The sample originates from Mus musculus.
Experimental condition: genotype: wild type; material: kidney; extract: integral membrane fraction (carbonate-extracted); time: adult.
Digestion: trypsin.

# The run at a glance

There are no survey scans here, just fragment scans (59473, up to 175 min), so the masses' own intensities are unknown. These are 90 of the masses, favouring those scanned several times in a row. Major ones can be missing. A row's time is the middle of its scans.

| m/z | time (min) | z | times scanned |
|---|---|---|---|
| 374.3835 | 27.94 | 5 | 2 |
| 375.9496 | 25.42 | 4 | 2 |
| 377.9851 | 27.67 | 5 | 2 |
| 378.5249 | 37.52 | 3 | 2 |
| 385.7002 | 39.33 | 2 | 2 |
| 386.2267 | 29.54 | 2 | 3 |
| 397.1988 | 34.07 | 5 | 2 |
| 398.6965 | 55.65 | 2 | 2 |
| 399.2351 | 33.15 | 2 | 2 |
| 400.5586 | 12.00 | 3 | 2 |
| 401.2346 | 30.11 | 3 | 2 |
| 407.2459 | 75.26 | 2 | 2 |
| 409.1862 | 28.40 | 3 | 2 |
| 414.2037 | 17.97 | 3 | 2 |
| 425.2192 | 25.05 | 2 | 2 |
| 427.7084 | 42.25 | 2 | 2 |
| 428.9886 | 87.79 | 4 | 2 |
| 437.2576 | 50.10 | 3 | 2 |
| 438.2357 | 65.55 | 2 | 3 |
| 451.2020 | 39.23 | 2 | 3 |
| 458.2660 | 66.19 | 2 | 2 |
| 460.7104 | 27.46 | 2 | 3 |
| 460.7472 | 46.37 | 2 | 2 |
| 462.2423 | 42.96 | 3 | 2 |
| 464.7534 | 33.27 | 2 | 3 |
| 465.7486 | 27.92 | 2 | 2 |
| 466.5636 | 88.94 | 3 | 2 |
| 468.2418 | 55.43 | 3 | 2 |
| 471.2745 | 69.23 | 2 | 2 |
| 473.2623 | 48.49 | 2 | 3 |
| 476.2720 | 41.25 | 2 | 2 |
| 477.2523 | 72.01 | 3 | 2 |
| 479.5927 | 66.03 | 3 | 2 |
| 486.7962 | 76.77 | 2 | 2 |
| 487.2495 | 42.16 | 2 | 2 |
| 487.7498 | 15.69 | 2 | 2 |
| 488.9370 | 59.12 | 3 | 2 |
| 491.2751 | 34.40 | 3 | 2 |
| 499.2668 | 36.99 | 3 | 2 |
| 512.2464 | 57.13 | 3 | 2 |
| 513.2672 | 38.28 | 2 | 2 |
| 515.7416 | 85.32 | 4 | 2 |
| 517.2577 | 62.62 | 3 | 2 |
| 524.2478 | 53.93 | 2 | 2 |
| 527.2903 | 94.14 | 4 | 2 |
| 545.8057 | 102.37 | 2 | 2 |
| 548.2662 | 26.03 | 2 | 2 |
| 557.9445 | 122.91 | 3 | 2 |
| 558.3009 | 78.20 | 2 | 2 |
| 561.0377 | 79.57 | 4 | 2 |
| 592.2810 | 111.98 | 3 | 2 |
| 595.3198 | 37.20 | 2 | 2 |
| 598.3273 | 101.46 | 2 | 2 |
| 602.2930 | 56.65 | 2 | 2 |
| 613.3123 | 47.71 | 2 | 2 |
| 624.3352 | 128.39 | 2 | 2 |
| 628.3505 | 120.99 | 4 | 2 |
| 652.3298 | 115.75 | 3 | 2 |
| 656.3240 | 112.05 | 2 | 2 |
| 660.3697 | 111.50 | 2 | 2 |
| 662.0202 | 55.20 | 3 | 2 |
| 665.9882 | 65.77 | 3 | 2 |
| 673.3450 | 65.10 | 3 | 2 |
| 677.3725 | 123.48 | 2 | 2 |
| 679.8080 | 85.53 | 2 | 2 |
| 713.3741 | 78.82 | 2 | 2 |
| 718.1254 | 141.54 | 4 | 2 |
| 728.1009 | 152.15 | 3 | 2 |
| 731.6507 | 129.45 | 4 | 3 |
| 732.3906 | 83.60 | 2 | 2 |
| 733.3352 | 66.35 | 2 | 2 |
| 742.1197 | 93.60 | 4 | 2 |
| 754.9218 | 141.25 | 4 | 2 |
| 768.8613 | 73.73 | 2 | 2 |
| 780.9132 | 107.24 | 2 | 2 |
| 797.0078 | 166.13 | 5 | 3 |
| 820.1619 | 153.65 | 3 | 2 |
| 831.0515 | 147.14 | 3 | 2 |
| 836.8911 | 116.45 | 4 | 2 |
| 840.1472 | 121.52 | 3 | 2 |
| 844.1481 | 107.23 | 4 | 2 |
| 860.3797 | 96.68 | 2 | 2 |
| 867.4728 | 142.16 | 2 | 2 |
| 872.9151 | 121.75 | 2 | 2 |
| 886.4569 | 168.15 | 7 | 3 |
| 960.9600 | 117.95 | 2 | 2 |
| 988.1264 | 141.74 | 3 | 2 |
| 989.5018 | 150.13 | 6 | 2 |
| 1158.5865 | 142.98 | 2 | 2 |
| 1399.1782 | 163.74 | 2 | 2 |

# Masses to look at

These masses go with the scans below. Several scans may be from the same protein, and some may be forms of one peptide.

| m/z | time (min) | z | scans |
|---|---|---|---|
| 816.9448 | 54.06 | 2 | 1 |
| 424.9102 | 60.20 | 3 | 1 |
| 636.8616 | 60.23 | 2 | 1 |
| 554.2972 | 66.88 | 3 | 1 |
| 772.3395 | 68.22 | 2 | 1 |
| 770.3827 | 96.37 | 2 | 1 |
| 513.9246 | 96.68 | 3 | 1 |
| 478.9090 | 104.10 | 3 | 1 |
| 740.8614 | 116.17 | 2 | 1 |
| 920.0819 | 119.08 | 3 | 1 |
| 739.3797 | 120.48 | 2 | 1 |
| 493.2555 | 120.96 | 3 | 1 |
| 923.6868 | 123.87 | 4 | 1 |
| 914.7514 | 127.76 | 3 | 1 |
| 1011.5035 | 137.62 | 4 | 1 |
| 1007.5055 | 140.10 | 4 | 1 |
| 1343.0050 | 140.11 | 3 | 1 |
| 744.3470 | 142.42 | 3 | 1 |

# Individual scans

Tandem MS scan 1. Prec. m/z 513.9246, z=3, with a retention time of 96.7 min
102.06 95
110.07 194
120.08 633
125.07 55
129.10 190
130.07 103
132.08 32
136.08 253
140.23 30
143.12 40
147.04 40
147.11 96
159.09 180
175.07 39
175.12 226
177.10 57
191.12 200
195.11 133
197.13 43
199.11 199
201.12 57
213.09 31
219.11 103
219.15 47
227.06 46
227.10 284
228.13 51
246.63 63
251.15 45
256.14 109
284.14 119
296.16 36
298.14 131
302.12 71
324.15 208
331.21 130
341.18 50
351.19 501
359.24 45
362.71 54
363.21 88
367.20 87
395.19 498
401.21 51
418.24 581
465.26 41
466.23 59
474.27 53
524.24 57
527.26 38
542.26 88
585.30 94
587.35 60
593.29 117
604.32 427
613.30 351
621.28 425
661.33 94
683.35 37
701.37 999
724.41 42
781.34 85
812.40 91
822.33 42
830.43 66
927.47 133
What each peak is: 175.12 = y1 +R; 331.21 = y3 +GV; 418.24 = y4 +S; 604.32 = y5 +W; 701.37 = y6 +P; 351.19 = y6^2; 927.47 = y8 +PE; 661.33 = y12^2; 219.11 = b2 +FA; 542.26 = b5 +PPE; 613.30 = b6 +A; 401.21 = y4-17; 812.40 = y7-18; 191.12 = a2; 585.30 = a6; 195.11 = int PP; 199.11 = int PE-28; 227.10 = int PE; 256.14 = int PW-28; 284.14 = int PW; 298.14 = int PEA; 324.15 = int PPE; 395.19 = int APPE; 524.24 = int PEAPE; 527.26 = int PWSGV; 621.28 = int PPEAPE; 102.06 = imm(E); 120.08 = imm(F); 159.09 = imm(W)
Ranking:
1) FAPPEAPEPWSGVR, probability 99%

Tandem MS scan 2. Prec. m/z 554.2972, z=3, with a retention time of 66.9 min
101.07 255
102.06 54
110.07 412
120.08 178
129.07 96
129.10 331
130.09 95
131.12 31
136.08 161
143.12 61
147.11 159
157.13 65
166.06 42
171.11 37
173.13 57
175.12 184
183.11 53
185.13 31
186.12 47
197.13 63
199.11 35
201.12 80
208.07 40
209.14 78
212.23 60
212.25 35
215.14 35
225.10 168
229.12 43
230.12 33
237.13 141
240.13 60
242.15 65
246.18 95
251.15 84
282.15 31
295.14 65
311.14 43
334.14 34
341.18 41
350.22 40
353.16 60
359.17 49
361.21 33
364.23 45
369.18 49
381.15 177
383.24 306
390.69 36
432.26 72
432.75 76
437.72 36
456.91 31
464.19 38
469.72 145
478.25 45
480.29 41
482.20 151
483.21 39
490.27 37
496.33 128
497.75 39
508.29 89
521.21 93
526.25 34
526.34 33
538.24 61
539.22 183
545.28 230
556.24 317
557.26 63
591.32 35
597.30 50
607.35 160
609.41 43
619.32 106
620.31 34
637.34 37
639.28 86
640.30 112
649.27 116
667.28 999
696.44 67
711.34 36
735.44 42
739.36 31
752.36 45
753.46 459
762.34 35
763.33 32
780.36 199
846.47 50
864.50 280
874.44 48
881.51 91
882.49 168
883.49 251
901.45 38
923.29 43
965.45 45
What each peak is: 147.11 = y1 +K; 246.18 = y2 +V; 383.24 = y3 +H; 496.33 = y4 +I; 609.41 = y5 +L; 696.44 = y6 +S; 753.46 = y7 +G; 881.51 = y8 +Q; 381.15 = b3 +(+27.99)-NTH; 482.20 = b4 +T; 539.22 = b5 +G; 667.28 = b6 +Q; 334.14 = b6^2; 780.36 = b7 +I; 390.69 = b7^2; 965.45 = b9 +QG; 129.10 = y1-18; 130.09 = y1-17; 735.44 = y7-18; 864.50 = y8-17; 432.26 = y8-18^2; 432.75 = y8-17^2; 464.19 = b4-18; 521.21 = b5-18; 649.27 = b6-18; 762.34 = b7-18; 763.33 = b7-17; 353.16 = a3; 639.28 = a6; 752.36 = a7; 173.13 = int SL-28; 183.11 = int SL-18; 201.12 = int SL; 209.14 = int HV-28; 237.13 = int HV; 242.15 = int QI; 251.15 = int IH; 350.22 = int IHV; 364.23 = int LIH; 101.07 = imm(Q); 110.07 = imm(H)
Ranking:
1) (+27.99)-NTHTGQIQGSLIHVK, probability 90%

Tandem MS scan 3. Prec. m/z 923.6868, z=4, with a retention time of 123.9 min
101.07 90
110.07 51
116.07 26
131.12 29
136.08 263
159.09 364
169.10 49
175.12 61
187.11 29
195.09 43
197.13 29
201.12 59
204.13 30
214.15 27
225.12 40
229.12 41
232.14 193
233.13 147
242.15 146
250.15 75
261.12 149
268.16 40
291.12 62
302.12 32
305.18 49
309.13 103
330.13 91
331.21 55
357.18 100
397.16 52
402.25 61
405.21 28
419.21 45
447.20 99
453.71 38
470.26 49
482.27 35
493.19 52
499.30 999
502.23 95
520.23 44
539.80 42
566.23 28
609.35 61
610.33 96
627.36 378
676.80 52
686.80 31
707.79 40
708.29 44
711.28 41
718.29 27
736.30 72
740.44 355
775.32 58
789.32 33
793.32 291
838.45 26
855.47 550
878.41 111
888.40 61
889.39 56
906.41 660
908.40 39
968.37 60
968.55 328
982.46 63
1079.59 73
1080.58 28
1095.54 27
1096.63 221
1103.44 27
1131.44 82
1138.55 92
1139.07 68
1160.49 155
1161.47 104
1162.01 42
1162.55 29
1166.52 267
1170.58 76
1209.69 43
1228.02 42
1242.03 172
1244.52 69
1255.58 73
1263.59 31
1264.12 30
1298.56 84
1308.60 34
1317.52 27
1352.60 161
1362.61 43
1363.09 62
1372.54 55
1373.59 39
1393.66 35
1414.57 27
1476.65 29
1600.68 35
What each peak is: 175.12 = y1 +R; 232.14 = y2 +G; 331.21 = y3 +V; 402.25 = y4 +A; 499.30 = y5 +P; 250.15 = y5^2; 627.36 = y6 +Q; 740.44 = y7 +I; 855.47 = y8 +D; 968.55 = y9 +L; 1209.69 = y11 +LQ; 1170.58 = y20^2; 1263.59 = y21^2 +W; 1393.66 = y23^2 +PY; 195.09 = b2 +HG; 309.13 = b3 +N; 520.23 = b5 +PN; 736.30 = b7 +SE; 793.32 = b8 +G; 397.16 = b8^2; 906.41 = b9 +L; 453.71 = b9^2; 502.23 = b10^2 +P; 1166.52 = b11 +Y; 1352.60 = b12 +W; 676.80 = b12^2; 1160.49 = b20^2; 1242.03 = b21^2 +Y; 1298.56 = b22^2 +L; 1476.65 = b25^2 +QLD; 482.27 = y5-17; 610.33 = y6-17; 838.45 = y8-17; 1079.59 = y10-17; 539.80 = y10-18^2; 291.12 = b3-18; 718.29 = b7-18; 775.32 = b8-18; 888.40 = b9-18; 889.39 = b9-17; 878.41 = a9; 169.10 = int PA; 197.13 = int PV; 201.12 = int LD-28; 214.15 = int LQ-28; 229.12 = int LD; 233.13 = int PY-28; 242.15 = int LQ; 261.12 = int PY; 268.16 = int GLP; 357.18 = int QLD; 405.21 = int QYL; 447.20 = int PYW; 470.26 = int LQLD; 711.28 = int PVM(+15.99)DHD; 101.07 = imm(Q); 110.07 = imm(H); 136.08 = imm(Y); 159.09 = imm(W)
Ranking:
1) HGNPNSEGLPYWPVM(+15.99)DHDEQYLQLDIQPAVGR, probability 99%

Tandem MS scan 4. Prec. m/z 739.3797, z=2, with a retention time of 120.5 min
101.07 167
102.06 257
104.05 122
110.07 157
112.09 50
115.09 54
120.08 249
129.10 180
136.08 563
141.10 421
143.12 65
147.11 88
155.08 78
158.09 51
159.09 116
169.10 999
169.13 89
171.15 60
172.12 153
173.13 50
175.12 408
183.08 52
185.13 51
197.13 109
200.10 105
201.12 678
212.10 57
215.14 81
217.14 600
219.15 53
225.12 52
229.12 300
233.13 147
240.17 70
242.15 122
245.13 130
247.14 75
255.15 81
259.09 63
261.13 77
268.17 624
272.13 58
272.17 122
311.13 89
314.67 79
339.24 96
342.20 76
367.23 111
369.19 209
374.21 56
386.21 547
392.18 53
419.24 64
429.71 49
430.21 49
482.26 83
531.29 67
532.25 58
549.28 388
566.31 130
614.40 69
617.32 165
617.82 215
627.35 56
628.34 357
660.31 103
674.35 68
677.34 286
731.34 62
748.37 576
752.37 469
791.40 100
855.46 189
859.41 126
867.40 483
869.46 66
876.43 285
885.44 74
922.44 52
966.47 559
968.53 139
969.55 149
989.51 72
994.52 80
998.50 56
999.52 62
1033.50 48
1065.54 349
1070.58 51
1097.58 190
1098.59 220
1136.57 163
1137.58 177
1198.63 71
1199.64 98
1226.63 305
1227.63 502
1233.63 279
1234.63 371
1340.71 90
What each peak is: 175.12 = y1 +R; 272.17 = y2 +P; 419.24 = y3 +F; 566.31 = y4 +F; 752.37 = y6 +GE; 867.40 = y7 +D; 966.47 = y8 +V; 1065.54 = y9 +V; 1136.57 = y10 +A; 1233.63 = y11 +P; 617.32 = y11^2; 245.13 = b2 +MI; 158.09 = y1-17; 255.15 = y2-17; 549.28 = y4-17; 677.34 = y5-18; 217.14 = a2; 268.17 = int PAV; 367.23 = int PAVV; 482.26 = int PAVVD; 102.06 = imm(E); 104.05 = imm(M); 112.09 = imm(R-17); 120.08 = imm(F); 617.82 = y11^2 13C; 1137.58 = y10 13C; 1234.63 = y11 13C
Ranking:
1) MIPAVVDGEFFPR, probability 99%
Likely also present: DIILREDLEELQAQYPNR/3 at m/z 739.05, with 229.12 = b2; 342.20 = b3; 386.21 = y3; 748.37 = y6; 855.46 = b7; 876.43 = y7; 989.51 = y8; 1097.58 = b9; 1226.63 = b10

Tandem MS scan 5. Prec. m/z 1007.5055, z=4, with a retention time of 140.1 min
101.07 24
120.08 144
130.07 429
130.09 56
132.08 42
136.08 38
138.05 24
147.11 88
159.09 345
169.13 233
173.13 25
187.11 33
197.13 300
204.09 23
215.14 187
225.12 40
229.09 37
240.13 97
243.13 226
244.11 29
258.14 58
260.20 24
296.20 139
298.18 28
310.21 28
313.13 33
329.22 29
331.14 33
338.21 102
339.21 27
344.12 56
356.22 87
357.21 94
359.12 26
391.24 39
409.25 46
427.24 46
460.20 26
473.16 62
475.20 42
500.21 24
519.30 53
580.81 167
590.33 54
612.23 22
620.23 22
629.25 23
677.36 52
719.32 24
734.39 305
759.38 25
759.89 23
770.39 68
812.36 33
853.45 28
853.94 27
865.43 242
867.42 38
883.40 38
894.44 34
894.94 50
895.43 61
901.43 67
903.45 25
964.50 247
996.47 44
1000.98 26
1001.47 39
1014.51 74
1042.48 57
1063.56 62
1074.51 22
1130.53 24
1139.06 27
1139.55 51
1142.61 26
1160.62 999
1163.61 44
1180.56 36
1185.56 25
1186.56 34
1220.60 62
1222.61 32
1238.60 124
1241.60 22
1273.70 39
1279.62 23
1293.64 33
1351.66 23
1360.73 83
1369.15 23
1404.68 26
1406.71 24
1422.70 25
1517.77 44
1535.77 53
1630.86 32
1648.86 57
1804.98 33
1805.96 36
What each peak is: 147.11 = y1 +K; 260.20 = y2 +I; 391.24 = y3 +M; 519.30 = y4 +Q; 590.33 = y5 +A; 677.36 = y6 +S; 734.39 = y7 +G; 865.43 = y8 +M; 964.50 = y9 +V; 1063.56 = y10 +V; 1160.62 = y11 +P; 580.81 = y11^2; 1273.70 = y12 +I; 1360.73 = y13 +S; 243.13 = b2 +EL; 356.22 = b3 +L; 1042.48 = b9; 1238.60 = b11 +PV; 1422.70 = b13 +PS; 1535.77 = b14 +I; 1648.86 = b15 +I; 853.45 = b16^2 +G; 1139.06 = b21^2; 130.09 = y1-17; 1142.61 = y11-18; 225.12 = b2-18; 338.21 = b3-18; 409.25 = b4-18; 1220.60 = b11-18; 1404.68 = b13-18; 1517.77 = b14-18; 1630.86 = b15-18; 1369.15 = b25-17^2; 215.14 = a2; 169.13 = int PV-28; 197.13 = int PV; 229.09 = int NN; 244.11 = int GW; 296.20 = int PVV; 298.18 = int PSI; 310.21 = int IPV; 313.13 = int GWS-18; 331.14 = int GWS; 344.12 = int NND; 359.12 = int NDE; 473.16 = int NNDE; 101.07 = imm(Q); 120.08 = imm(F); 159.09 = imm(W); 1139.55 = b21^2 13C
Ranking:
1) ELLASEDFHPVPSIIGVNNDEFGWSIPVVMGSAQMIK, probability 99%

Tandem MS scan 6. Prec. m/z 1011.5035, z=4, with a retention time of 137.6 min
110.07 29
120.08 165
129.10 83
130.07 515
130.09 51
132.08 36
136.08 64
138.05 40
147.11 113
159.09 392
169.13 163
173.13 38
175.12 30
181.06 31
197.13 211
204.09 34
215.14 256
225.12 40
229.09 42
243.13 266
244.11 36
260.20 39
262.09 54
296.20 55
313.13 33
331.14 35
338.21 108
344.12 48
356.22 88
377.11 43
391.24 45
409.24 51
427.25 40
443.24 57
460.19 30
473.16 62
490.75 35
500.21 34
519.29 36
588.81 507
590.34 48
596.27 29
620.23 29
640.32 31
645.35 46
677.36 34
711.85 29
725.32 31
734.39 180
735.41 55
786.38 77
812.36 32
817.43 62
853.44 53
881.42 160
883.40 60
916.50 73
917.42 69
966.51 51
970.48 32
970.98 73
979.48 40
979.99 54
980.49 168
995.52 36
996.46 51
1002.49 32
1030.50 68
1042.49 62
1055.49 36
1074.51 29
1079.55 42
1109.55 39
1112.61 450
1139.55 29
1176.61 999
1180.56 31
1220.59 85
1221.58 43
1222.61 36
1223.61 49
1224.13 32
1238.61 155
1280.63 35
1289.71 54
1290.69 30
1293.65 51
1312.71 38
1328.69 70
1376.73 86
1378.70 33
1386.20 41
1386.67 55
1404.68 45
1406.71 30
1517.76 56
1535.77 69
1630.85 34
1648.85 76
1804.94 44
Relative to scan 5, this peptide measures about 15.99 Da heavier. The peaks in common include that scan's b16^2, y1, y2, y3, y4, y5, y6 and y7. Shifted by that mass, divided by the ion's charge: scan 5's y8 to 881.42, y9 to 980.49, y10 to 1079.55, y11 to 1176.61, y11^2 to 588.81.
What each peak is: 147.11 = y1 +K; 260.20 = y2 +I; 391.24 = y3 +M; 519.29 = y4 +Q; 590.34 = y5 +A; 677.36 = y6 +S; 734.39 = y7 +G; 881.42 = y8 +M(+15.99); 980.49 = y9 +V; 490.75 = y9^2; 1079.55 = y10 +V; 1176.61 = y11 +P; 588.81 = y11^2; 1289.71 = y12 +I; 645.35 = y12^2; 1376.73 = y13 +S; 243.13 = b2 +EL; 356.22 = b3 +L; 427.25 = b4 +A; 1042.49 = b9; 1139.55 = b10 +P; 1238.61 = b11 +V; 711.85 = b13^2 +PS; 1535.77 = b14 +I; 1648.85 = b15 +I; 853.44 = b16^2 +G; 1804.94 = b17 +V; 129.10 = y1-18; 130.09 = y1-17; 1112.61 = y11-64; 225.12 = b2-18; 338.21 = b3-18; 409.24 = b4-18; 1220.59 = b11-18; 1404.68 = b13-18; 1517.76 = b14-18; 1630.85 = b15-18; 215.14 = a2; 169.13 = int PV-28; 197.13 = int PV; 229.09 = int NN; 244.11 = int GW; 296.20 = int PVV; 331.14 = int GWS; 344.12 = int NND; 443.24 = int PVVM(+15.99); 473.16 = int NNDE; 110.07 = imm(H); 120.08 = imm(F); 159.09 = imm(W)
Ranking:
1) ELLASEDFHPVPSIIGVNNDEFGWSIPVVM(+15.99)GSAQMIK, probability 99%

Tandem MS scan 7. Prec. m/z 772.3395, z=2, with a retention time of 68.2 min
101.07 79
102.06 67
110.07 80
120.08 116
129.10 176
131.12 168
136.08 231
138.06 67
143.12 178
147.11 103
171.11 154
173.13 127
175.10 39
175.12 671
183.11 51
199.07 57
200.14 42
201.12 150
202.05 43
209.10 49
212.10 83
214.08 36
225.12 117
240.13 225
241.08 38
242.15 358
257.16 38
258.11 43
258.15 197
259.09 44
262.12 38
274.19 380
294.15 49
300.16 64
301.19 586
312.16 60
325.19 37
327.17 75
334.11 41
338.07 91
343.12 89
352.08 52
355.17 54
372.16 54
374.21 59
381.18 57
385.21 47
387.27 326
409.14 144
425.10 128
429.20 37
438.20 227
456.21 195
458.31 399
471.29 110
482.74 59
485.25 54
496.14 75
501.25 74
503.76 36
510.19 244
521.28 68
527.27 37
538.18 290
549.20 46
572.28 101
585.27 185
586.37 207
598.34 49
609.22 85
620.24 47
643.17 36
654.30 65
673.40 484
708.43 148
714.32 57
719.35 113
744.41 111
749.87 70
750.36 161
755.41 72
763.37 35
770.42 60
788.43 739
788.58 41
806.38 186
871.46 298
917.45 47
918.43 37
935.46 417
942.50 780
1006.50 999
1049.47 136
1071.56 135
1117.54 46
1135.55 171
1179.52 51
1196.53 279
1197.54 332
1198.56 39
What each peak is: 175.12 = y1 +R; 274.19 = y2 +V; 387.27 = y3 +L; 458.31 = y4 +A; 586.37 = y5 +Q; 673.40 = y6 +S; 788.43 = y7 +D; 935.46 = y8 +M(+15.99); 1006.50 = y9 +A; 503.76 = y9^2; 1135.55 = y10 +E; 201.12 = b2 +LS; 258.15 = b3 +G; 409.14 = b4 +C(+47.98); 538.18 = b5 +E; 609.22 = b6 +A; 257.16 = y2-17; 770.42 = y7-18; 871.46 = y8-64; 917.45 = y8-18; 918.43 = y8-17; 942.50 = y9-64; 1117.54 = y10-18; 183.11 = b2-18; 240.13 = b3-18; 173.13 = a2; 510.19 = a5; 334.11 = int AM(+15.99)D; 338.07 = int GC(+47.98)E; 352.08 = int C(+47.98)EA; 425.10 = int SGC(+47.98)E; 101.07 = imm(Q); 102.06 = imm(E)
Ranking:
1) LSGC(+47.98)EAM(+15.99)DSQALVR, probability 90%

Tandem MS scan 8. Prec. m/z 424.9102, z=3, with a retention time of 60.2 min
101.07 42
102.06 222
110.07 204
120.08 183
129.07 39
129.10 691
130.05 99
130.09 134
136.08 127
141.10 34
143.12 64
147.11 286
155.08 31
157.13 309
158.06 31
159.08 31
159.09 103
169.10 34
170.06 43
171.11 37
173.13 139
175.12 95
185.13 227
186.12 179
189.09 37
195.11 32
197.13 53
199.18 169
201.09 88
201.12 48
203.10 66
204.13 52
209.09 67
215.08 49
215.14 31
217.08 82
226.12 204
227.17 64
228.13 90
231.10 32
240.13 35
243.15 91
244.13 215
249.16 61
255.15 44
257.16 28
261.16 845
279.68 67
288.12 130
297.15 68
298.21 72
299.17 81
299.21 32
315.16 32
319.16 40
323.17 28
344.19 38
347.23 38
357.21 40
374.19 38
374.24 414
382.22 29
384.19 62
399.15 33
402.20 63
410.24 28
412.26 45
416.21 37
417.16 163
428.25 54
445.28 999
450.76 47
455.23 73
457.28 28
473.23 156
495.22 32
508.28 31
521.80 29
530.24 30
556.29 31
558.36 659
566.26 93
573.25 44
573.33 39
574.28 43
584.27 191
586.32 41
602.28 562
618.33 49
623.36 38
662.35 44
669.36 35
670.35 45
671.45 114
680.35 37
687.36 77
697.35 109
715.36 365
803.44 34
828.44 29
What each peak is: 147.11 = y1 +K; 261.16 = y2 +N; 374.24 = y3 +I; 445.28 = y4 +A; 558.36 = y5 +L; 279.68 = y5^2; 671.45 = y6 +I; 186.12 = b2 +GK; 402.20 = b4 +SE; 473.23 = b5 +A; 602.28 = b6 +E; 715.36 = b7 +I; 828.44 = b8 +L; 129.10 = y1-18; 130.09 = y1-17; 243.15 = y2-18; 244.13 = y2-17; 357.21 = y3-17; 428.25 = y4-17; 169.10 = b2-17; 255.15 = b3-18; 384.19 = b4-18; 455.23 = b5-18; 584.27 = b6-18; 697.35 = b7-18; 574.28 = a6; 687.36 = a7; 157.13 = int LA-28; 185.13 = int LA; 189.09 = int SE-28; 199.18 = int IL-28; 201.09 = int EA; 217.08 = int SE; 227.17 = int IL; 228.13 = int IN; 288.12 = int SEA; 298.21 = int ILA; 299.17 = int AIN; 412.26 = int LAIN; 417.16 = int SEAE; 102.06 = imm(E)
Ranking:
1) GKSEAEILAINK, probability 99%

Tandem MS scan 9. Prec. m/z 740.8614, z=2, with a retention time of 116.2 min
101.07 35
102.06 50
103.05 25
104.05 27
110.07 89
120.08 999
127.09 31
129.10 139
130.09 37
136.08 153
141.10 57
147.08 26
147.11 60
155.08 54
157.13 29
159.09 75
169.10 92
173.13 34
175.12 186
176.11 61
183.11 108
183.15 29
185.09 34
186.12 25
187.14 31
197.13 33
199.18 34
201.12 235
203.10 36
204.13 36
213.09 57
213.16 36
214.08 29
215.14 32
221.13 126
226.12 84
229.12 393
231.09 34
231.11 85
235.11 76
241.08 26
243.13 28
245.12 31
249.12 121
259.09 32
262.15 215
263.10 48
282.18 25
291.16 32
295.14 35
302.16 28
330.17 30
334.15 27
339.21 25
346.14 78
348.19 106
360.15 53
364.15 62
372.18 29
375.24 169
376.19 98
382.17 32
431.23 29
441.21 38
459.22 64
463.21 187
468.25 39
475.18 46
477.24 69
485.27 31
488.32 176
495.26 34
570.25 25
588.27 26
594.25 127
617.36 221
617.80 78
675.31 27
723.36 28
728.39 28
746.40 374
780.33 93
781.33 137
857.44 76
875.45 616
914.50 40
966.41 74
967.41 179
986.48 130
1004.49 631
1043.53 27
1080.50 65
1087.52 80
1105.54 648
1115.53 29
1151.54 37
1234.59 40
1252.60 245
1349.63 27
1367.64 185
What each peak is: 175.12 = y1 +R; 262.15 = y2 +S; 375.24 = y3 +L; 488.32 = y4 +L; 617.36 = y5 +E; 746.40 = y6 +E; 875.45 = y7 +E; 1004.49 = y8 +E; 1105.54 = y9 +T; 1252.60 = y10 +F; 1367.64 = y11 +D; 229.12 = b2 +LD; 376.19 = b3 +F; 477.24 = b4 +T; 245.12 = y2-17; 728.39 = y6-18; 857.44 = y7-18; 986.48 = y8-18; 1087.52 = y9-18; 1234.59 = y10-18; 617.80 = y10-18^2; 1349.63 = y11-18; 675.31 = y11-18^2; 459.22 = b4-18; 588.27 = b5-18; 201.12 = a2; 348.19 = a3; 215.14 = int EL-28; 221.13 = int FT-28; 231.11 = int FT-18; 235.11 = int DF-28; 241.08 = int EE-18; 243.13 = int EL; 249.12 = int FT; 259.09 = int EE; 263.10 = int DF; 102.06 = imm(E); 120.08 = imm(F)
Ranking:
1) LDFTEEEELLSR, probability 99%

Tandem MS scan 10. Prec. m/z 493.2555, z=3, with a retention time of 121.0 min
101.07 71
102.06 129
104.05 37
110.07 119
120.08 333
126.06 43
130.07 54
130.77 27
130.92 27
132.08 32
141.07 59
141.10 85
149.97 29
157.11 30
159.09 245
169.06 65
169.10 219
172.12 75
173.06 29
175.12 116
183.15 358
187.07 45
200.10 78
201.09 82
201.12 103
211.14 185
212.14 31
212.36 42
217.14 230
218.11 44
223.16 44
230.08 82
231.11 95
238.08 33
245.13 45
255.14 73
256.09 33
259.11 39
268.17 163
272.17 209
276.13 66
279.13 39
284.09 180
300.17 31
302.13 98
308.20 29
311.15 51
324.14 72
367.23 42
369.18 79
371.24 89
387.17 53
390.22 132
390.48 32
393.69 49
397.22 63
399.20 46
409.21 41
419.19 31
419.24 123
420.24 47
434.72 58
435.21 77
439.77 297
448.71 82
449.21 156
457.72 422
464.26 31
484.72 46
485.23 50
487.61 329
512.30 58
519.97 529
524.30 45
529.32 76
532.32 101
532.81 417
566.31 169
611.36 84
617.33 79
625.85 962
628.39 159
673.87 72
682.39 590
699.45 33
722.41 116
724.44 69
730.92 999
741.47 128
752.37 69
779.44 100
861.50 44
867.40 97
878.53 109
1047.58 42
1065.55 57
The same neutral mass as scan 4, at another charge and at about the same time. Shared peaks include that scan's b2, y1, y2, y3, y4, y6, y7 and y9.
What each peak is: 175.12 = y1 +R; 272.17 = y2 +P; 419.24 = y3 +F; 566.31 = y4 +F; 752.37 = y6 +GE; 867.40 = y7 +D; 1065.55 = y9 +VV; 673.87 = y12^2 +IPA; 245.13 = b2 +MI; 512.30 = b5 +PAV; 611.36 = b6 +V; 157.11 = y1-18; 255.14 = y2-17; 217.14 = a2; 102.06 = imm(E); 104.05 = imm(M); 120.08 = imm(F)
Ranking:
1) MIPAVVDGEFFPR, probability 90%

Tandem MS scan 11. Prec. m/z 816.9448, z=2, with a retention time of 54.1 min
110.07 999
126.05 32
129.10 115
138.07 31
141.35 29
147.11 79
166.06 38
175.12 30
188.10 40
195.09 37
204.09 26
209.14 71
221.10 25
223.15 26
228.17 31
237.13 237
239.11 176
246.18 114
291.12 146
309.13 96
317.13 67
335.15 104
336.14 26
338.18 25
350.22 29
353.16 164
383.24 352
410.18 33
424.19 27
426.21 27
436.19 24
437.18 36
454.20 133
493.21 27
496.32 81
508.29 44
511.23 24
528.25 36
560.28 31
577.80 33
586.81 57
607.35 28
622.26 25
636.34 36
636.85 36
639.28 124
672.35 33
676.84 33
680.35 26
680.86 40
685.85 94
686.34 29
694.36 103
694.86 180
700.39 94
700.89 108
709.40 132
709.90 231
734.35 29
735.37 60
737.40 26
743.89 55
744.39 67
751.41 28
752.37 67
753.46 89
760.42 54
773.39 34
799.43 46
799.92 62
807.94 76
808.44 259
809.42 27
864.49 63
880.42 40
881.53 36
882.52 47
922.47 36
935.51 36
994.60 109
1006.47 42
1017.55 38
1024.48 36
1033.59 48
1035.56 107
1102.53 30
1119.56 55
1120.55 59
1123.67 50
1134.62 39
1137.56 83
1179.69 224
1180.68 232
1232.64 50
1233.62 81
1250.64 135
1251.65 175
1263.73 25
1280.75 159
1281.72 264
Relative to scan 2, the neutral mass is about 27.99 Da lighter. Shared peaks include that scan's y1, y2, y3, y4, y7 and y8. Moved by the same mass: that scan's b3 to 353.16, b4 to 454.20, b5 to 511.23, b6 to 639.28, b7 to 752.37.
What each peak is: 147.11 = y1 +K; 246.18 = y2 +V; 383.24 = y3 +H; 496.32 = y4 +I; 753.46 = y7 +GSL; 881.53 = y8 +Q; 994.60 = y9 +I; 1179.69 = y11 +GQ; 1280.75 = y12 +T; 709.40 = y13^2 +H; 353.16 = b3 +NTH; 454.20 = b4 +T; 511.23 = b5 +G; 639.28 = b6 +Q; 752.37 = b7 +I; 880.42 = b8 +Q; 1024.48 = b10 +GS; 1137.56 = b11 +L; 1250.64 = b12 +I; 694.36 = b13^2 +H; 743.89 = b14^2 +V; 129.10 = y1-18; 228.17 = y2-18; 864.49 = y8-17; 700.39 = y13-18^2; 700.89 = y13-17^2; 751.41 = y14-17^2; 335.15 = b3-18; 436.19 = b4-18; 437.18 = b4-17; 493.21 = b5-18; 622.26 = b6-17; 734.35 = b7-18; 1006.47 = b10-18; 1119.56 = b11-18; 1120.55 = b11-17; 560.28 = b11-18^2; 1232.64 = b12-18; 1233.62 = b12-17; 685.85 = b13-17^2; 735.37 = b14-17^2; 188.10 = a2; 426.21 = a4; 807.94 = precursor-18^2; 808.44 = precursor-17^2; 209.14 = int HV-28; 221.10 = int TH-18; 237.13 = int HV; 239.11 = int TH; 350.22 = int IHV; 424.19 = int HTGQ; 110.07 = imm(H); 744.39 = b14^2 13C; 1180.68 = y11 13C; 1251.65 = b12 13C
Ranking:
1) NTHTGQIQGSLIHVK, probability 99%

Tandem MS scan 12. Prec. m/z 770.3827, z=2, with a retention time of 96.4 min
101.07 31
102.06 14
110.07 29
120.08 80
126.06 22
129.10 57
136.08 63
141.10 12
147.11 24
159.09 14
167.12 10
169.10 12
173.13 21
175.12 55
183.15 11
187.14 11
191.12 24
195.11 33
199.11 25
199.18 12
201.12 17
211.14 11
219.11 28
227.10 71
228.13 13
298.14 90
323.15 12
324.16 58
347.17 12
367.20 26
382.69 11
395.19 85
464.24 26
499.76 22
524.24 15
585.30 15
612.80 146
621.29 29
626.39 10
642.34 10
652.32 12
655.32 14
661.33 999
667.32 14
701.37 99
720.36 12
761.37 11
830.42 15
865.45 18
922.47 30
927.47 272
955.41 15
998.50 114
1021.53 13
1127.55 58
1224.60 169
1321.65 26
The same neutral mass as scan 1, in a different charge state and at about the same time. Recurring here: scan 1's b2, y1, y6, y8 and y12^2.
What each peak is: 175.12 = y1 +R; 701.37 = y6; 830.42 = y7 +E; 927.47 = y8 +P; 464.24 = y8^2; 998.50 = y9 +A; 499.76 = y9^2; 1127.55 = y10 +E; 1224.60 = y11 +P; 612.80 = y11^2; 1321.65 = y12 +P; 661.33 = y12^2; 219.11 = b2 +FA; 652.32 = y12-18^2; 191.12 = a2; 141.10 = int AP-28; 167.12 = int PP-28; 169.10 = int AP; 195.11 = int PP; 199.11 = int PE-28; 227.10 = int PE; 298.14 = int PEA; 324.16 = int PPE; 395.19 = int APPE; 524.24 = int PEAPE; 621.29 = int PPEAPE; 102.06 = imm(E); 120.08 = imm(F); 159.09 = imm(W)
Ranking:
1) FAPPEAPEPWSGVR, probability 99%

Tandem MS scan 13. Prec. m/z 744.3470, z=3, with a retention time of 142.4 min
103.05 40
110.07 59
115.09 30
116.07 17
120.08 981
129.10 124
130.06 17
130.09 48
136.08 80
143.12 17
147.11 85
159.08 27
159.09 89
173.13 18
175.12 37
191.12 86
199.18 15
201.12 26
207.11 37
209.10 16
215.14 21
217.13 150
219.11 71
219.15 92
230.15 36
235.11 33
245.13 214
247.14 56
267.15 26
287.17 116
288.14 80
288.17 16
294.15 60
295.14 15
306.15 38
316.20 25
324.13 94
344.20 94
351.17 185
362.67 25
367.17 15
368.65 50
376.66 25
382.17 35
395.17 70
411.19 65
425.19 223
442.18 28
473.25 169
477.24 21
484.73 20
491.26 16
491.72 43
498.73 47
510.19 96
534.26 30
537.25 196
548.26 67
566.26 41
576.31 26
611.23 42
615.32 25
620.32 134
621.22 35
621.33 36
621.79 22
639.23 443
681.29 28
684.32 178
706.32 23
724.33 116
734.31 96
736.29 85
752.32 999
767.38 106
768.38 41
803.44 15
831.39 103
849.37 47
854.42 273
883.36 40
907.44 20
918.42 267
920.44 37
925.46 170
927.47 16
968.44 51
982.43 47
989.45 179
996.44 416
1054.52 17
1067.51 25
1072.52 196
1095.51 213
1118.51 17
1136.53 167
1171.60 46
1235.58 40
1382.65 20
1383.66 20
What each peak is: 147.11 = y1 +K; 294.15 = y2 +M(+15.99); 351.17 = y3 +G; 537.25 = y4 +W; 684.32 = y5 +F; 831.39 = y6 +F; 918.42 = y7 +S; 989.45 = y8 +A; 1136.53 = y9 +F; 1235.58 = y10 +V; 1382.65 = y11 +F; 324.13 = b3 +ADH; 395.17 = b4 +A; 510.19 = b5 +D; 639.23 = b6 +E; 752.32 = b7 +I; 376.66 = b7^2; 849.37 = b8 +P; 425.19 = b8^2; 996.44 = b9 +F; 498.73 = b9^2; 1095.51 = b10 +V; 548.26 = b10^2; 621.79 = b11^2 +F; 129.10 = y1-18; 130.09 = y1-17; 230.15 = y2-64; 287.17 = y3-64; 473.25 = y4-64; 620.32 = y5-64; 767.38 = y6-64; 854.42 = y7-64; 925.46 = y8-64; 1072.52 = y9-64; 1118.51 = y9-18; 1171.60 = y10-64; 734.31 = b7-18; 159.08 = a2; 367.17 = a4; 724.33 = a7; 1067.51 = a10; 191.12 = int FA-28; 207.11 = int SF-28; 209.10 = int HA; 217.13 = int PF-28; 219.11 = int FA; 219.15 = int FV-28; 235.11 = int SF; 245.13 = int PF; 247.14 = int FV; 267.15 = int FF-28; 295.14 = int FF; 344.20 = int PFV; 382.17 = int SFF; 491.26 = int PFVF; 110.07 = imm(H); 120.08 = imm(F); 159.09 = imm(W); 1383.66 = y11 13C
Ranking:
1) ADHADEIPFVFASFFWGM(+15.99)K, probability 99%

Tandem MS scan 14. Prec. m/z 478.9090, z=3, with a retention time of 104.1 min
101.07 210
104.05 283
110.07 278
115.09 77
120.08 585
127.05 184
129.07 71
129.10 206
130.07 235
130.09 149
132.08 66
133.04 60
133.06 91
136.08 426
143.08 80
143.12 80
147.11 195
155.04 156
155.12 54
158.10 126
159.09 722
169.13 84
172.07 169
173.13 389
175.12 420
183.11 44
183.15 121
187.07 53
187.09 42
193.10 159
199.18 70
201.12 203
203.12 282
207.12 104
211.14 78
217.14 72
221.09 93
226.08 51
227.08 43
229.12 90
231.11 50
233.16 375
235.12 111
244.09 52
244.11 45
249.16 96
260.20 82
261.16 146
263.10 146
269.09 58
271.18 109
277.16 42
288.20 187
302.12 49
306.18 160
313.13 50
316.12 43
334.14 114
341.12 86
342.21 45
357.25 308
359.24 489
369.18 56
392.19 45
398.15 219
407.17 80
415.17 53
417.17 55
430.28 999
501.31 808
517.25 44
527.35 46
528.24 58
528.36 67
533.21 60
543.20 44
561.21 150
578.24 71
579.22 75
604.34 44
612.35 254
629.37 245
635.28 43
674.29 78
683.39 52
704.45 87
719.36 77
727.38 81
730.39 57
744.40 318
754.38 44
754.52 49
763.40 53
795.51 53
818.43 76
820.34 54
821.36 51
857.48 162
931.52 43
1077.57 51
What each peak is: 175.12 = y1 +R; 288.20 = y2 +L; 359.24 = y3 +A; 430.28 = y4 +A; 501.31 = y5 +A; 629.37 = y6 +Q; 744.40 = y7 +D; 857.48 = y8 +L; 1077.57 = y10 +GY; 172.07 = b2 +GN; 415.17 = b4 +WG; 578.24 = b5 +Y; 271.18 = y2-17; 342.21 = y3-17; 612.35 = y6-17; 727.38 = y7-17; 155.04 = b2-17; 341.12 = b3-17; 398.15 = b4-17; 561.21 = b5-17; 674.29 = b6-17; 115.09 = int AA-28; 143.08 = int AA; 193.10 = int GY-28; 201.12 = int LD-28; 221.09 = int GY; 229.12 = int LD; 249.16 = int YL-28; 277.16 = int YL; 407.17 = int WGY; 101.07 = imm(Q); 136.08 = imm(Y); 159.09 = imm(W)
Ranking:
1) GNWGYLDQAAALR, probability 99%

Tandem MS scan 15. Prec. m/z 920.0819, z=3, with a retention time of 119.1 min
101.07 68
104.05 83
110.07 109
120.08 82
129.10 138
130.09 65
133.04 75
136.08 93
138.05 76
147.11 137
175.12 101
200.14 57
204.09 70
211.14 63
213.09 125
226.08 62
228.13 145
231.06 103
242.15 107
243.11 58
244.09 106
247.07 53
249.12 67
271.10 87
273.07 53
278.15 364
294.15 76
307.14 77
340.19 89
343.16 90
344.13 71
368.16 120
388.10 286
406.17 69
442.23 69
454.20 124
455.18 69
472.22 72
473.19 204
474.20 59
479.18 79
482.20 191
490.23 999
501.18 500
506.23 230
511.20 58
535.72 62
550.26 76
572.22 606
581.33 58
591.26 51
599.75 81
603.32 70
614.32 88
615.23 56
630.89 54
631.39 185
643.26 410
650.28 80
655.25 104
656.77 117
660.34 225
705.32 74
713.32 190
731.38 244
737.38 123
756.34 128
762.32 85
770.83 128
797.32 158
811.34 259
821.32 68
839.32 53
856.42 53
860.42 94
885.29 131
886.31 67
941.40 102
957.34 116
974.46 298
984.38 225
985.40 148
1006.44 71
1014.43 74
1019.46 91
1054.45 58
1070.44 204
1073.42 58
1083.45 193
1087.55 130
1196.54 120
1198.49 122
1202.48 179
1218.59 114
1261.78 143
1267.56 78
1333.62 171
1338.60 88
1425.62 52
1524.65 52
What each peak is: 147.11 = y1 +K; 278.15 = y2 +M; 490.23 = y4 +PD; 603.32 = y5 +L; 660.34 = y6 +G; 731.38 = y7 +A; 860.42 = y8 +E; 974.46 = y9 +N; 1087.55 = y10 +L; 1218.59 = y11 +M; 1333.62 = y12 +D; 482.20 = b5; 650.28 = b7 +PA; 797.32 = b8 +M(+15.99); 957.34 = b9 +C(+57.02); 479.18 = b9^2; 1070.44 = b10 +L; 535.72 = b10^2; 1198.49 = b11 +Q; 599.75 = b11^2; 656.77 = b12^2 +N; 1425.62 = b13 +L; 713.32 = b13^2; 770.83 = b14^2 +D; 1014.43 = b18^2; 129.10 = y1-18; 130.09 = y1-17; 472.22 = y4-18; 1006.44 = b10-64; 762.32 = b14-17^2; 941.40 = b17-17^2; 242.15 = int AGL; 343.16 = int NLD; 344.13 = int PDM; 474.20 = int NLDM; 101.07 = imm(Q); 104.05 = imm(M); 110.07 = imm(H); 133.04 = imm(C(cam))
Ranking:
1) DGTAHPAM(+15.99)C(+57.02)LQNLDMLNEAGLPDMK, probability 99%

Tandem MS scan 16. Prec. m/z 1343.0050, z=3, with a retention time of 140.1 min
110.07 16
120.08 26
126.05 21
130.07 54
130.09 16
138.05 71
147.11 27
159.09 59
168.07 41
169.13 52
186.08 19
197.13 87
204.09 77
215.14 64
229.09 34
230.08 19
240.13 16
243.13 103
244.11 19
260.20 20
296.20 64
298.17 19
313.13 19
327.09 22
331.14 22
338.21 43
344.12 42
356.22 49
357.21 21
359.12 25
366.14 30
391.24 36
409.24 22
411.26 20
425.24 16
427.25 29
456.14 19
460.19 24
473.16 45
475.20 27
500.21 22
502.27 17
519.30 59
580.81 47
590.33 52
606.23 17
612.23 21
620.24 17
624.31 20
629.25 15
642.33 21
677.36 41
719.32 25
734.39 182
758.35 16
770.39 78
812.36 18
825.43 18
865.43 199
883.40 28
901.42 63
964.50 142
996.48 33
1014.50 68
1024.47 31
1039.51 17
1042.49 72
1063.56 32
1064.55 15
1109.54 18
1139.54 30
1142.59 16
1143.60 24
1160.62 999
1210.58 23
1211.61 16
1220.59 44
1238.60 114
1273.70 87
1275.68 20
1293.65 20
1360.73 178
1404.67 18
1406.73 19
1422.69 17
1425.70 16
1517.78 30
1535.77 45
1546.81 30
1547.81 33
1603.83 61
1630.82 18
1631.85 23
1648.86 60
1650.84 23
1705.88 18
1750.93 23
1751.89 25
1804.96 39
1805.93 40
Same neutral mass as scan 5, at another charge and at about the same time. The peaks in common include scan 5's y7, y8, y9, y10, y11, y11^2, y12 and y13.
What each peak is: 147.11 = y1 +K; 260.20 = y2 +I; 391.24 = y3 +M; 519.30 = y4 +Q; 590.33 = y5 +A; 677.36 = y6 +S; 734.39 = y7 +G; 865.43 = y8 +M; 964.50 = y9 +V; 1063.56 = y10 +V; 1160.62 = y11 +P; 580.81 = y11^2; 1273.70 = y12 +I; 1360.73 = y13 +S; 1546.81 = y14 +W; 1603.83 = y15 +G; 243.13 = b2 +EL; 356.22 = b3 +L; 427.25 = b4 +A; 758.35 = b7 +SED; 1042.49 = b9 +FH; 1139.54 = b10 +P; 1238.60 = b11 +V; 1422.69 = b13 +PS; 1535.77 = b14 +I; 1648.86 = b15 +I; 1705.88 = b16 +G; 1804.96 = b17 +V; 130.09 = y1-17; 502.27 = y4-17; 1143.60 = y11-17; 338.21 = b3-18; 409.24 = b4-18; 1024.47 = b9-18; 1220.59 = b11-18; 1404.67 = b13-18; 1425.70 = b26-17^2; 215.14 = a2; 169.13 = int PV-28; 197.13 = int PV; 229.09 = int NN; 230.08 = int ND; 244.11 = int GW; 296.20 = int PVV; 298.17 = int PSI; 313.13 = int GWS-18; 331.14 = int GWS; 344.12 = int NND; 359.12 = int NDE; 411.26 = int PSII; 473.16 = int NNDE; 110.07 = imm(H); 120.08 = imm(F); 159.09 = imm(W); 1547.81 = y14 13C
Ranking:
1) ELLASEDFHPVPSIIGVNNDEFGWSIPVVMGSAQMIK, probability 99%

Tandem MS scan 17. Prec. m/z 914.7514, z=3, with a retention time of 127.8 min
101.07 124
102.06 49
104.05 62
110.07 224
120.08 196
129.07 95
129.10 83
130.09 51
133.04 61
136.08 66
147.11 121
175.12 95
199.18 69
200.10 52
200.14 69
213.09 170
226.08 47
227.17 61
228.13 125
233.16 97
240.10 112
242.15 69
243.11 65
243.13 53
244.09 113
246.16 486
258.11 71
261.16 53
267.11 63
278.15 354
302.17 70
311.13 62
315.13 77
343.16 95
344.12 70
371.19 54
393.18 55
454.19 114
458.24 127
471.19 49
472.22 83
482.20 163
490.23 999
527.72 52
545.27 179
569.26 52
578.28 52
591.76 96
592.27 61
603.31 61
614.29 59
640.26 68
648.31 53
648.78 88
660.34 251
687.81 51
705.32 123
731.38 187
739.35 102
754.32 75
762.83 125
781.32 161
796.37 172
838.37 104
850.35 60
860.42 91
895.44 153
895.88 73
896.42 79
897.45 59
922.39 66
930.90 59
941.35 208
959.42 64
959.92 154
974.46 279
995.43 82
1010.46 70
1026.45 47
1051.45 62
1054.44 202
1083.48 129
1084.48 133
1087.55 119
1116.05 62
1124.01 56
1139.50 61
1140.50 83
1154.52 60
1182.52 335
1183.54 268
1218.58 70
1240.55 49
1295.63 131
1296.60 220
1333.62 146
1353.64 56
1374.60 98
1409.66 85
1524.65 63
Relative to scan 15, this peptide measures about 15.99 Da lighter. Recurring here: that scan's y5, y6, y7, y8, y9, y10, y11 and y12. Moved by the same mass, divided by the ion's charge: scan 15's b8 to 781.32, b9 to 941.35, b9^2 to 471.19, b10 to 1054.44, b10^2 to 527.72.
What each peak is: 147.11 = y1 +K; 278.15 = y2 +M; 393.18 = y3 +D; 490.23 = y4 +P; 603.31 = y5 +L; 302.17 = y5^2; 660.34 = y6 +G; 731.38 = y7 +A; 860.42 = y8 +E; 974.46 = y9 +N; 1087.55 = y10 +L; 1218.58 = y11 +M; 1333.62 = y12 +D; 482.20 = b5; 781.32 = b8 +PAM; 941.35 = b9 +C(+57.02); 471.19 = b9^2; 1054.44 = b10 +L; 527.72 = b10^2; 1182.52 = b11 +Q; 591.76 = b11^2; 648.78 = b12^2 +N; 705.32 = b13^2 +L; 1524.65 = b14 +D; 762.83 = b14^2; 129.10 = y1-18; 130.09 = y1-17; 472.22 = y4-18; 640.26 = b12-17^2; 754.32 = b14-17^2; 1026.45 = a10; 129.07 = int AG; 200.14 = int NL-28; 213.09 = int PD; 226.08 = int NE-18; 228.13 = int NL; 240.10 = int EAG-18; 242.15 = int LQ; 243.11 = int QN; 244.09 = int NE; 258.11 = int EAG; 315.13 = int NEA; 343.16 = int NLD; 344.12 = int PDM; 371.19 = int EAGL; 101.07 = imm(Q); 102.06 = imm(E); 104.05 = imm(M); 110.07 = imm(H); 133.04 = imm(C(cam))
Ranking:
1) DGTAHPAMC(+57.02)LQNLDMLNEAGLPDMK, probability 99%

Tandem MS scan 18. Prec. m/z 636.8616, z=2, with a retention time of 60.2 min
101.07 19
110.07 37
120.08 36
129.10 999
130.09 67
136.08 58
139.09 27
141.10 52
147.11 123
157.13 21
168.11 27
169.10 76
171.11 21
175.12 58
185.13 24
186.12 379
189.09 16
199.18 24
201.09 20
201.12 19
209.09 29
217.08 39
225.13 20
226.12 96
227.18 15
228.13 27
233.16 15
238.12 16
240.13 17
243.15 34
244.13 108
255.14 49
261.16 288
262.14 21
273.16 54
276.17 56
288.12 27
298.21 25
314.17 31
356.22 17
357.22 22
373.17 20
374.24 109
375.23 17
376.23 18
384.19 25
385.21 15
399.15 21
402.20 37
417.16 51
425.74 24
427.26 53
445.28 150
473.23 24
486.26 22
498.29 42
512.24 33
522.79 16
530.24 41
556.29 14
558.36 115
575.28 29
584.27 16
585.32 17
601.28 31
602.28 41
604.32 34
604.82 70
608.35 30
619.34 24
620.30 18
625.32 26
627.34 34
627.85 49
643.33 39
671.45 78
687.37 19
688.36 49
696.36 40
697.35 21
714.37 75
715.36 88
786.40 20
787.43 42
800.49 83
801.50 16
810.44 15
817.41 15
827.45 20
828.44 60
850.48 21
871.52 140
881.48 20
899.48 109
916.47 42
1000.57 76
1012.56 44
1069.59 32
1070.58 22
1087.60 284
Same neutral mass as scan 8, in a different charge state and at about the same time. Shared peaks include scan 8's b7, b8, y1, y2, y3, y4, y5 and y6.
What each peak is: 147.11 = y1 +K; 261.16 = y2 +N; 374.24 = y3 +I; 445.28 = y4 +A; 558.36 = y5 +L; 671.45 = y6 +I; 800.49 = y7 +E; 871.52 = y8 +A; 1000.57 = y9 +E; 1087.60 = y10 +S; 608.35 = y11^2 +K; 186.12 = b2 +GK; 273.16 = b3 +S; 402.20 = b4 +E; 473.23 = b5 +A; 602.28 = b6 +E; 715.36 = b7 +I; 828.44 = b8 +L; 899.48 = b9 +A; 1012.56 = b10 +I; 129.10 = y1-18; 130.09 = y1-17; 243.15 = y2-18; 244.13 = y2-17; 357.22 = y3-17; 427.26 = y8-18^2; 1069.59 = y10-18; 1070.58 = y10-17; 168.11 = b2-18; 169.10 = b2-17; 255.14 = b3-18; 384.19 = b4-18; 584.27 = b6-18; 697.35 = b7-18; 810.44 = b8-18; 881.48 = b9-18; 687.37 = a7; 627.85 = precursor-18^2; 157.13 = int LA-28; 185.13 = int LA; 189.09 = int SE-28; 199.18 = int IL-28; 201.09 = int EA; 217.08 = int SE; 227.18 = int IL; 228.13 = int IN; 288.12 = int SEA; 298.21 = int ILA; 314.17 = int AEI; 356.22 = int EIL; 417.16 = int SEAE
Ranking:
1) GKSEAEILAINK, probability 99%

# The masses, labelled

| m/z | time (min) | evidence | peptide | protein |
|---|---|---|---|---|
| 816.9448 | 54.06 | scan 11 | NTHTGQIQGSLIHVK | Ces2c |
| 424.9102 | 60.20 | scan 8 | GKSEAEILAINK | Ces2c |
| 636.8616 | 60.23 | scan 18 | GKSEAEILAINK | Ces2c |
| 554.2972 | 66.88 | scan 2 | (+27.99)-NTHTGQIQGSLIHVK | Ces2c |
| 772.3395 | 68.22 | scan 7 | LSGC(+47.98)EAM(+15.99)DSQALVR | Ces2c |
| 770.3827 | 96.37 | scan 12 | FAPPEAPEPWSGVR | Ces2c (or a close relative) |
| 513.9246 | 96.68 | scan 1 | FAPPEAPEPWSGVR | Ces2c (or a close relative) |
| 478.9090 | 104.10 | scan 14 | GNWGYLDQAAALR | Ces2c |
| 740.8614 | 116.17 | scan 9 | LDFTEEEELLSR | Ces2c |
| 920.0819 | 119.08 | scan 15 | DGTAHPAM(+15.99)C(+57.02)LQNLDMLNEAGLPDMK | Ces2c |
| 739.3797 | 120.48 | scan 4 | MIPAVVDGEFFPR | Ces2c |
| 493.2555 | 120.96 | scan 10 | MIPAVVDGEFFPR | Ces2c |
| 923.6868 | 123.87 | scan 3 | HGNPNSEGLPYWPVM(+15.99)DHDEQYLQLDIQPAVGR | Ces2c |
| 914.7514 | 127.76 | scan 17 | DGTAHPAMC(+57.02)LQNLDMLNEAGLPDMK | Ces2c |
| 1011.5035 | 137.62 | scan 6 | ELLASEDFHPVPSIIGVNNDEFGWSIPVVM(+15.99)GSAQMIK | Ces2c |
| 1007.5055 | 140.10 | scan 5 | ELLASEDFHPVPSIIGVNNDEFGWSIPVVMGSAQMIK | Ces2c |
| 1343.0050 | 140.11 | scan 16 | ELLASEDFHPVPSIIGVNNDEFGWSIPVVMGSAQMIK | Ces2c |
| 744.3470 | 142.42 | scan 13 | ADHADEIPFVFASFFWGM(+15.99)K | Ces2c |

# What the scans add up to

- Scans 1, 2, 3, 4, 5, 6, 7, 8, 9, 10, 11, 12, 13, 14, 15, 16, 17 and 18: 11 peptides of Acylcarnitine hydrolase (Ces2c, Q91WG0). These scans cover residues 37-51, 75-113, 196-208, 279-292, 296-307, 311-323, 327-363, 457-487 and 499-530 of its 561 residues. 1 of the peptides could also come from a close relative.